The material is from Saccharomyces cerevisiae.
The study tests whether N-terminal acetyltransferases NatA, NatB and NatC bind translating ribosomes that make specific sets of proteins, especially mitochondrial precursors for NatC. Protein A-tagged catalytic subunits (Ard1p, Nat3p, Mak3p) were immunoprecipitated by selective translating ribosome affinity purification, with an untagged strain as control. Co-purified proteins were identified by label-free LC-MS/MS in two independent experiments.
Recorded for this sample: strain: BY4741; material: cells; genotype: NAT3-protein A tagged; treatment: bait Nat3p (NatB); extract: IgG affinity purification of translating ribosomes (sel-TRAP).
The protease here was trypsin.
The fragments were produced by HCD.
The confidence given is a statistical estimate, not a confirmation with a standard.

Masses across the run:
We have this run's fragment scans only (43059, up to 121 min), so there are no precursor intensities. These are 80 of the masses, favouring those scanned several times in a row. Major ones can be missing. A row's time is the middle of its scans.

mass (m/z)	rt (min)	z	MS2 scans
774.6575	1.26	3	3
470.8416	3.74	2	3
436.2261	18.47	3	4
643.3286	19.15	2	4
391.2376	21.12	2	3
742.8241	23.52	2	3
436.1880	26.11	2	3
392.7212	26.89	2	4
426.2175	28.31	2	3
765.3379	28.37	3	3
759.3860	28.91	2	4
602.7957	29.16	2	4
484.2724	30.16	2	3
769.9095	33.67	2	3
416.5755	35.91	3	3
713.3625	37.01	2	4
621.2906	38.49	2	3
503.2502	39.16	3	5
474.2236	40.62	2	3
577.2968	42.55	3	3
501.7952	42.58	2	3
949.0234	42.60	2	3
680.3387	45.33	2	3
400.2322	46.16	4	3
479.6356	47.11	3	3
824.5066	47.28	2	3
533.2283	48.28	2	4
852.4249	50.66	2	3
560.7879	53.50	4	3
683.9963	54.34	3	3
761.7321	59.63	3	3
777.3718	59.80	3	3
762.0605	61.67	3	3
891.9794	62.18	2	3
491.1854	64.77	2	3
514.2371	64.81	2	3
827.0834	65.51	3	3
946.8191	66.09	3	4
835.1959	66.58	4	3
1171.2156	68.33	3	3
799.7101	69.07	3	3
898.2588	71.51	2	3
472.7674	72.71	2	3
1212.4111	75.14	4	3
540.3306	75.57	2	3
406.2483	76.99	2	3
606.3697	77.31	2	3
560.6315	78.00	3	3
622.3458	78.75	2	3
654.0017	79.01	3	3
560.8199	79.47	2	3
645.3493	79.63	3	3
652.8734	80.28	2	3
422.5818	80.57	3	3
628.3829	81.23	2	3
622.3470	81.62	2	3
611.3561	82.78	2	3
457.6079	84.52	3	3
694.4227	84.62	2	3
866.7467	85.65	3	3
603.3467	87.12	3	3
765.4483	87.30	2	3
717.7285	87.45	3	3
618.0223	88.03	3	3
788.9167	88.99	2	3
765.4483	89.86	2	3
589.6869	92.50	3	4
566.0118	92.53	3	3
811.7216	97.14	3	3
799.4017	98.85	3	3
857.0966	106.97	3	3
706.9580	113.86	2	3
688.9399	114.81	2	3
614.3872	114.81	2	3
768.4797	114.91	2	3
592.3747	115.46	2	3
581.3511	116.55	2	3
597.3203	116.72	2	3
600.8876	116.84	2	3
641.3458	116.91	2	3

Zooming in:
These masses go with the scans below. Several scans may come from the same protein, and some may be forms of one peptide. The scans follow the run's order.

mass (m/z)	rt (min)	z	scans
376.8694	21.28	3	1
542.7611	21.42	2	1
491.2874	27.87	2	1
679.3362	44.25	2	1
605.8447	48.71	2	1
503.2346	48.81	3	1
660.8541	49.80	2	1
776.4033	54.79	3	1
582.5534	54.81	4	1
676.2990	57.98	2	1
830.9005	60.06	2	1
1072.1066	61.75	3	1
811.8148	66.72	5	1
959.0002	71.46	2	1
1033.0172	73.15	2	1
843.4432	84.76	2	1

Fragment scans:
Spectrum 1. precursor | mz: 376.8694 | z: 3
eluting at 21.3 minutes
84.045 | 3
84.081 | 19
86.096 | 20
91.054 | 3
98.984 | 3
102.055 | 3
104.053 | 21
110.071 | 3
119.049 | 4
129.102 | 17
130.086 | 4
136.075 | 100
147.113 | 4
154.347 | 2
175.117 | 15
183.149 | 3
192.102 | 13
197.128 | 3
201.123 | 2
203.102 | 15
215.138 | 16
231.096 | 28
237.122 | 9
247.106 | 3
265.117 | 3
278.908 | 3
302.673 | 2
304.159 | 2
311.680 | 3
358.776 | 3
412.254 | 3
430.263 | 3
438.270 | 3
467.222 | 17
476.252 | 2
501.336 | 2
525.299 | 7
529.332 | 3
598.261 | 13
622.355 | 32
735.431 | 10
Fragment annotation: 84.05 -> immonium E-H2O, 84.08 -> immonium K-NH3, 86.10 -> immonium L/I, 102.06 -> immonium E, 129.10 -> y1-H2O, 130.09 -> y1-NH3, 136.08 -> immonium Y, 147.11 -> y1, 203.10 -> int TE-CO, 231.10 -> int TE, 237.12 -> a2, 247.11 -> b2-H2O, 265.12 -> b2, 302.67 -> y5-H2O++, 311.68 -> y5++, 438.27 -> y3, 476.25 -> int PSYK, 525.30 -> y4, 622.36 -> y5, 735.43 -> y6
Best candidate: YTELPSYKK
Estimated probability: 99%
Also possible: none found

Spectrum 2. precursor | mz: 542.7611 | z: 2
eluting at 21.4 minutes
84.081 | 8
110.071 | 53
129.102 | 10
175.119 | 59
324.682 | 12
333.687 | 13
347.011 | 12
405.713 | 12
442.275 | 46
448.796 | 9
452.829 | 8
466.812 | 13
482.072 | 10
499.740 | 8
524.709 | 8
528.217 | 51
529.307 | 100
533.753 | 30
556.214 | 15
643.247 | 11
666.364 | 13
Fragment annotation: 110.07 -> immonium H, 175.12 -> y1, 324.68 -> y6-H2O++, 333.69 -> y6++, 405.71 -> y8++, 442.28 -> y4, 528.22 -> a5, 529.31 -> y5, 533.75 -> precursor-H2O++, 556.21 -> b5, 643.25 -> b6, 666.36 -> y6
Best candidate: [Gln->pyro-Glu]-QYSGHSGPIR
Estimated probability: 99%
Also possible: none found

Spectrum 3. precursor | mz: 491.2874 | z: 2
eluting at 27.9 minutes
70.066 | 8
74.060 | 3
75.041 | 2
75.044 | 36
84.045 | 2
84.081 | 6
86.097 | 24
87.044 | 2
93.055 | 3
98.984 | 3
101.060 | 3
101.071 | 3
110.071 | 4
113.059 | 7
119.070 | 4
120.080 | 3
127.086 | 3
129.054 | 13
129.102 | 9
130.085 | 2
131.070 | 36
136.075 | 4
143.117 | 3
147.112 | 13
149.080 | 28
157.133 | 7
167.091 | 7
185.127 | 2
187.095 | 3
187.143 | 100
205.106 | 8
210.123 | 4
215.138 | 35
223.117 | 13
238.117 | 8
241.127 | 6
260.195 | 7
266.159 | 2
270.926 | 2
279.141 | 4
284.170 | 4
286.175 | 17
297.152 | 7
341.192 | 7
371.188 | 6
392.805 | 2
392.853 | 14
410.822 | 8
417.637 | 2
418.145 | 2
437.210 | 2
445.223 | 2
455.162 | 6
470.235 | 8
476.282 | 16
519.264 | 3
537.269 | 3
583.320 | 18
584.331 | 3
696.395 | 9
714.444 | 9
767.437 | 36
Fragment annotation: 74.06 -> a1, 84.05 -> immonium E-H2O, 84.08 -> immonium K-NH3, 86.10 -> immonium L/I, 110.07 -> immonium H, 129.10 -> y1-H2O, 130.09 -> y1-NH3, 147.11 -> y1, 157.13 -> int LA-CO, 185.13 -> int LA, 187.14 -> a2, 215.14 -> b2, 266.16 -> y2-H2O, 284.17 -> y2, 286.18 -> b3, 341.19 -> y3, 437.21 -> int LEGH, 470.24 -> y4, 583.32 -> y5, 696.40 -> y6, 767.44 -> y7
Best candidate: TLAILEGHK
Estimated probability: 90%
Also possible: none found

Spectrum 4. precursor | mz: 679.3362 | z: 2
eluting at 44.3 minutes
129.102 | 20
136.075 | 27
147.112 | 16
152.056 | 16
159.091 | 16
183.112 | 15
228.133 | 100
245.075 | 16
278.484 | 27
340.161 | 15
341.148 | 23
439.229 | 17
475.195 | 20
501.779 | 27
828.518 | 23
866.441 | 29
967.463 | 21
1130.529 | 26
Fragment annotation: 129.10 -> y1-H2O, 136.08 -> immonium Y, 147.11 -> y1, 228.13 -> b2, 245.08 -> int DE, 967.46 -> y8, 1130.53 -> y9
Best candidate: INYTIDESFQK
Estimated probability: 90%
Also possible: none found

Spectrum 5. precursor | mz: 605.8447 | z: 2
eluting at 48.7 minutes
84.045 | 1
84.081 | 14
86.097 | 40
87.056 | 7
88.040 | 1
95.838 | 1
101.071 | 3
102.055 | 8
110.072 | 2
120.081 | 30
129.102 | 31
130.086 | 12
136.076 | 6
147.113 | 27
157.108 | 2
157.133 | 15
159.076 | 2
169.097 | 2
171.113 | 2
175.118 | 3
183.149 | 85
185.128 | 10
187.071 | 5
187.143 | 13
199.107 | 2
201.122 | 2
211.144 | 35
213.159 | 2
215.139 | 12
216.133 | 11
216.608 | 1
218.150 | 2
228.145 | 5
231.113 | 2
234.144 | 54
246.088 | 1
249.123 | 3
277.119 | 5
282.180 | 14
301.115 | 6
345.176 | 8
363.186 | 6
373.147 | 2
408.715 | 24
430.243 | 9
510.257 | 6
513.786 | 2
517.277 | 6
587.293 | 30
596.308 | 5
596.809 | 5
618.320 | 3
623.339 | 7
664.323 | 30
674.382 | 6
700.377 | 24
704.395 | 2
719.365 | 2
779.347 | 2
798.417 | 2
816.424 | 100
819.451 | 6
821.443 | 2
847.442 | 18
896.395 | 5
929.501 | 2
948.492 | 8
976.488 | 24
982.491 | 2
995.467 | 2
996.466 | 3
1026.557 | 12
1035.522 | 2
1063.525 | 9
Fragment annotation: 84.08 -> immonium K-NH3, 86.10 -> immonium L/I, 129.10 -> y1-H2O, 130.09 -> y1-NH3, 147.11 -> y1, 157.13 -> a2, 185.13 -> b2, 282.18 -> b3, 408.72 -> y7++, 430.24 -> y3, 513.79 -> y9++, 517.28 -> y4, 618.32 -> y5, 719.37 -> y6, 798.42 -> y7-H2O, 816.42 -> y7, 929.50 -> y8, 1026.56 -> y9
Best candidate: LAPIPTTSPWK
Estimated probability: 99%
Also possible: none found

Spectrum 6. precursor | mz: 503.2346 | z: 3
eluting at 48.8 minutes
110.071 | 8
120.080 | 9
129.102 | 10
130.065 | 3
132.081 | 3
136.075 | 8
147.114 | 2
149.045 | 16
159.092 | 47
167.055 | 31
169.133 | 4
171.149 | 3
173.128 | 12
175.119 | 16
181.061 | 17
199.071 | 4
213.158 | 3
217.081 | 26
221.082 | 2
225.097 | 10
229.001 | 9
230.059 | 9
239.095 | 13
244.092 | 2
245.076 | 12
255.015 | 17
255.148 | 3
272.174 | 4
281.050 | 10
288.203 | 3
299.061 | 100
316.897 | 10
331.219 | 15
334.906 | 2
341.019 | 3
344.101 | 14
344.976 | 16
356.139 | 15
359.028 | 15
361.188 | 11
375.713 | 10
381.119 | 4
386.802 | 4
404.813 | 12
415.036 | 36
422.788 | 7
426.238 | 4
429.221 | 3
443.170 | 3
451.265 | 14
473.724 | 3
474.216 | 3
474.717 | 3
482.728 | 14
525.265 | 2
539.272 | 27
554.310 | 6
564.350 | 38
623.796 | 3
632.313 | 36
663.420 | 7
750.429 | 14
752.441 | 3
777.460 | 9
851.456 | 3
Fragment annotation: 120.08 -> immonium F, 159.09 -> immonium W, 175.12 -> y1, 217.08 -> a2, 245.08 -> b2, 331.22 -> y2, 361.19 -> y5++, 429.22 -> y3-NH3, 473.72 -> y7-H2O++, 474.22 -> y7-NH3++, 474.72 -> y7-NH3++ M+1, 482.73 -> y7++, 539.27 -> y8++, 623.80 -> y9-NH3++, 632.31 -> y9++
Best candidate: DEWLQDQFDRR
Estimated probability: 99%
Also possible: none found

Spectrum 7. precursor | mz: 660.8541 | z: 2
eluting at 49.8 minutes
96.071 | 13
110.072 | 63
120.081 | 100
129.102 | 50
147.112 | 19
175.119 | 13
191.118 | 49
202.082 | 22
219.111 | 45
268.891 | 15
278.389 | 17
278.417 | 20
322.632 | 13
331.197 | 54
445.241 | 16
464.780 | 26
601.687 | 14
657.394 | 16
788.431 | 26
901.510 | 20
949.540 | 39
Fragment annotation: 120.08 -> immonium F, 129.10 -> y1-H2O, 147.11 -> y1, 191.12 -> a2, 202.08 -> int SN, 219.11 -> b2, 331.20 -> y3, 445.24 -> y4, 657.39 -> y6, 788.43 -> y7, 901.51 -> y8
Best candidate: FASNLMVINPSK
Estimated probability: 99%
Also possible: none found

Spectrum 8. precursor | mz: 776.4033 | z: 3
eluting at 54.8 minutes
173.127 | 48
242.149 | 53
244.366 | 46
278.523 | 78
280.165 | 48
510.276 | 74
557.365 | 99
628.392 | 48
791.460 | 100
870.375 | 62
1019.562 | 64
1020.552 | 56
Fragment annotation: 510.28 -> y9++, 557.37 -> y5, 628.39 -> y6, 791.46 -> y7, 1019.56 -> y9
Best candidate: EKDELLHVQDTPMYAPISLK
Estimated probability: 60%
Also possible: none found

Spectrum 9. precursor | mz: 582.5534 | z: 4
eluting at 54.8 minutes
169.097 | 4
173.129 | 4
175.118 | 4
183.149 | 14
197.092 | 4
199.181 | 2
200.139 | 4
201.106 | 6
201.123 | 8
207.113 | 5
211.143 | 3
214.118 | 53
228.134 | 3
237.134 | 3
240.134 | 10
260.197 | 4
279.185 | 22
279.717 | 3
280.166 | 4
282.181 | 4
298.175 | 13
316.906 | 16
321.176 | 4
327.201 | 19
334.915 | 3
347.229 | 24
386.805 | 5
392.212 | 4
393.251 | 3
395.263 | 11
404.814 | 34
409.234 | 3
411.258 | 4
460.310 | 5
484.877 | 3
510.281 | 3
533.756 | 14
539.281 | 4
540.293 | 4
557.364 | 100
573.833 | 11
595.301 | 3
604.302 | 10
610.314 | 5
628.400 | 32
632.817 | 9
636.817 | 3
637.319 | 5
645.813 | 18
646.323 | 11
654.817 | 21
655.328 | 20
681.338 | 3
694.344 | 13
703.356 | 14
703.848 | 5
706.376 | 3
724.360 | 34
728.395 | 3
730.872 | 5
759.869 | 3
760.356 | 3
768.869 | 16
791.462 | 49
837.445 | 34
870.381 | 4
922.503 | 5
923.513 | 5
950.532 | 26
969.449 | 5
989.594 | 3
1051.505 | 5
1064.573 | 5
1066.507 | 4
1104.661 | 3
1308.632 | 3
Fragment annotation: 169.10 -> int AP, 173.13 -> int IS-CO, 183.15 -> int PI-CO, 200.14 -> int VQ-CO, 201.12 -> int IS, 211.14 -> int PI, 228.13 -> int VQ, 237.13 -> int HV, 240.13 -> b2-H2O, 260.20 -> y2, 279.19 -> y5++, 280.17 -> int PIS-H2O, 282.18 -> int API, 298.18 -> int PIS, 347.23 -> y3, 411.26 -> int PISL, 460.31 -> y4, 510.28 -> y9++, 557.36 -> y5, 595.30 -> b10-H2O++, 604.30 -> b10++, 628.40 -> y6, 645.81 -> b11-H2O++, 654.82 -> b11++, 694.34 -> b12-H2O++, 703.36 -> b12++, 759.87 -> b13-H2O++, 760.36 -> b13-NH3++, 768.87 -> b13++, 791.46 -> y7, 922.50 -> y8, 923.51 -> y8 M+1, 1308.63 -> b11
Best candidate: EKDELLHVQDTPMYAPISLK
Estimated probability: 99%
Also possible: none found

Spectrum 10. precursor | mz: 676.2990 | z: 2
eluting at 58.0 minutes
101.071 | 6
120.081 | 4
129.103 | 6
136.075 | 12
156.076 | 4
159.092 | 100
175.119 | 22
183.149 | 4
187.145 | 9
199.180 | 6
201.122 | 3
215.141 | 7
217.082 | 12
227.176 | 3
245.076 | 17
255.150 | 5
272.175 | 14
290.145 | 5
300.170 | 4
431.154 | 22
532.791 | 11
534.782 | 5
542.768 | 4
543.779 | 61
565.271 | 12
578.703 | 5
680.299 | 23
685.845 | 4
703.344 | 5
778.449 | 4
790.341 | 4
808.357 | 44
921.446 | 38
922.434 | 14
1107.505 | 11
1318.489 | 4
Fragment annotation: 101.07 -> immonium Q, 120.08 -> immonium F, 159.09 -> immonium W, 175.12 -> y1, 217.08 -> a2, 245.08 -> b2, 272.18 -> int WL-CO, 290.15 -> y2, 300.17 -> int WL, 431.15 -> b3, 565.27 -> y4, 680.30 -> y5, 790.34 -> y6-H2O, 808.36 -> y6, 921.45 -> y7, 1107.51 -> y8
Best candidate: DEWLQDQFDR
Estimated probability: 99%
Also possible: none found

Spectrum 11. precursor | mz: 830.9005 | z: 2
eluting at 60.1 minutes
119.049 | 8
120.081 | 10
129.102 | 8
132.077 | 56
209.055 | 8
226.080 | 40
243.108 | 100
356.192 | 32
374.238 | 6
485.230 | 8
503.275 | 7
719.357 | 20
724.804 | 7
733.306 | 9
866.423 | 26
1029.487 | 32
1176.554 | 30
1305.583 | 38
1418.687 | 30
Fragment annotation: 120.08 -> immonium F, 129.10 -> y1-H2O, 226.08 -> b2-NH3, 243.11 -> b2, 356.19 -> b3, 374.24 -> y3, 485.23 -> b4, 503.28 -> y4, 719.36 -> y6, 866.42 -> y7, 1029.49 -> b8, 1176.55 -> y9, 1305.58 -> y10, 1418.69 -> y11
Best candidate: NQIEFYFSEENLK
Estimated probability: 99%
Also possible: none found

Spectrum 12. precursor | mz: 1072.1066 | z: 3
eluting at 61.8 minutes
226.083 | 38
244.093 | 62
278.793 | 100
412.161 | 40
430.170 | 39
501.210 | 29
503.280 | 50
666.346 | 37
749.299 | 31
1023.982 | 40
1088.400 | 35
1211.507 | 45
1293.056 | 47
Fragment annotation: 226.08 -> b2-H2O, 244.09 -> b2, 412.16 -> b3-H2O, 430.17 -> b3, 501.21 -> b4, 503.28 -> y4, 666.35 -> y5, 1211.51 -> y20++
Best candidate: ENWAEYAMESNFDEN[Deamidated]DDETEKYNIEK
Estimated probability: 25%
Also possible: ENWAEYAMESN[Deamidated]FDENDDETEKYNIEK 25%; ENWAEYAMESNFDENDDETEKYNIEK isolated at M+1 10%
The extra dalton could be deamidation or an isotope peak.

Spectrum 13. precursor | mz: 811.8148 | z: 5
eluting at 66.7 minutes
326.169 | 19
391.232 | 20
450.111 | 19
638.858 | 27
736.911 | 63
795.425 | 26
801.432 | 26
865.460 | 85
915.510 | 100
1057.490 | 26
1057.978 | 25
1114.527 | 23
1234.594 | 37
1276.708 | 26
Fragment annotation: 326.17 -> int PVE, 638.86 -> b12++, 736.91 -> b14++, 801.43 -> b15++, 865.46 -> b16++, 1057.49 -> y19++, 1234.59 -> y11, 1276.71 -> b12
Best candidate: RAPLSLLESHTAPVEQVIFDSTDNTVGYSVSQDHTIK
Estimated probability: 60%
Also possible: none found

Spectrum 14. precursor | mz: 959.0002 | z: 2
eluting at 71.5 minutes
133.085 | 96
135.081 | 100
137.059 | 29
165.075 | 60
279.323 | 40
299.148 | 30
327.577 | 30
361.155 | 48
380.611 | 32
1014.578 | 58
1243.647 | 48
Fragment annotation: 361.16 -> b3, 1014.58 -> y9, 1243.65 -> y12
Best candidate: M[Oxidation]VNLSLGGDPNLILASMR
Estimated probability: 60%
Also possible: none found

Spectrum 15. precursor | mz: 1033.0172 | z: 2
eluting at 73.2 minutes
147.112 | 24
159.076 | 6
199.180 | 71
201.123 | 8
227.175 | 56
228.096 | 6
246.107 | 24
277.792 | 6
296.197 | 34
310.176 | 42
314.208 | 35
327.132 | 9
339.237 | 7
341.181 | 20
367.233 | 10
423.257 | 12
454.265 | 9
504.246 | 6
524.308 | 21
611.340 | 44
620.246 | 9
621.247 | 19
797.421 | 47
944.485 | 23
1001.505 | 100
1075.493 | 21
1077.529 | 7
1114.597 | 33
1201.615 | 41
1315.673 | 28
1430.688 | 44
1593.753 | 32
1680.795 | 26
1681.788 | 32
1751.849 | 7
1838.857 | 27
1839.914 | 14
Fragment annotation: 147.11 -> y1, 159.08 -> int SA, 199.18 -> a2, 201.12 -> int LS, 227.18 -> b2, 228.10 -> int SAS-H2O, 246.11 -> int SAS, 296.20 -> b3-H2O, 310.18 -> y2, 314.21 -> b3, 367.23 -> b4-H2O, 423.26 -> y3, 454.27 -> b5-H2O, 524.31 -> y4, 611.34 -> y5, 797.42 -> y6, 944.49 -> y7, 1001.51 -> y8, 1114.60 -> y9, 1201.62 -> y10, 1315.67 -> y11, 1430.69 -> y12, 1593.75 -> y13, 1680.80 -> y14, 1681.79 -> y14 M+1, 1751.85 -> y15, 1838.86 -> y16
Best candidate: ILSASYDNSIGFWSTIYK
Estimated probability: 99%
Also possible: none found

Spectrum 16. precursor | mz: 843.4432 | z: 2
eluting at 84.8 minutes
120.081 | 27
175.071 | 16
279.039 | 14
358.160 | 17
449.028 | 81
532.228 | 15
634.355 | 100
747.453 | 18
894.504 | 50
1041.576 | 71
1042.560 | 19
Fragment annotation: 120.08 -> immonium F, 175.07 -> b2, 358.16 -> int LDE, 532.23 -> b5, 634.36 -> y5, 747.45 -> y6, 894.50 -> y7, 1041.58 -> y8
Best candidate: SSLDELFFLPNYIK
Estimated probability: 90%
Also possible: none found

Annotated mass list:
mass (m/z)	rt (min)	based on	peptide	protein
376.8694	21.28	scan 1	YTELPSYKK	PSG1
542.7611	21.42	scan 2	[Gln->pyro-Glu]-QYSGHSGPIR	YTM1
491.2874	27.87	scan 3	TLAILEGHK	YTM1
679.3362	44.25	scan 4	INYTIDESFQK	SPA2
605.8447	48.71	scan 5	LAPIPTTSPWK	SLF1
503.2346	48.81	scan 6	DEWLQDQFDRR	PSG1
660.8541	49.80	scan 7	FASNLMVINPSK	GNT1
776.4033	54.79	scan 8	EKDELLHVQDTPMYAPISLK (uncertain)	YTM1, if the peptide is right
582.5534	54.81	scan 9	EKDELLHVQDTPMYAPISLK	YTM1
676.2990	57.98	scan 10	DEWLQDQFDR	PSG1
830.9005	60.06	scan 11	NQIEFYFSEENLK	SLF1
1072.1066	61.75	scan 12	ENWAEYAMESNFDEN[Deamidated]DDETEKYNIEK (only a guess)	SLF1, if the peptide is right
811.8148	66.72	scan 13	RAPLSLLESHTAPVEQVIFDSTDNTVGYSVSQDHTIK (uncertain)	YTM1, if the peptide is right
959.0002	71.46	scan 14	M[Oxidation]VNLSLGGDPNLILASMR (uncertain)	SLF1, if the peptide is right
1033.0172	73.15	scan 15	ILSASYDNSIGFWSTIYK	YTM1
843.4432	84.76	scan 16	SSLDELFFLPNYIK	GNT1

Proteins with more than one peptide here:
- Scans 1, 6 and 10: 3 peptides of PMA1 stabilization in the Golgi protein 1 (PSG1, P36081). These scans cover residues 254-264 and 379-387 of its 392 residues.
- Scans 2, 3, 9 and 15: 4 peptides of Ribosome biogenesis protein YTM1 (YTM1, Q12024). These scans cover residues 16-35, 139-148, 200-208 and 222-239 of its 460 residues. Scans 8 and 13 may belong here too.
- Scans 5 and 11: 2 peptides of Protein SLF1 (SLF1, Q12034). These scans cover residues 29-39 and 277-289 of its 447 residues. Scans 12 and 14 may belong here too.
- Scans 7 and 16: 2 peptides of Glucose N-acetyltransferase 1 (GNT1, Q12096). These scans cover residues 205-218 and 313-324 of its 491 residues.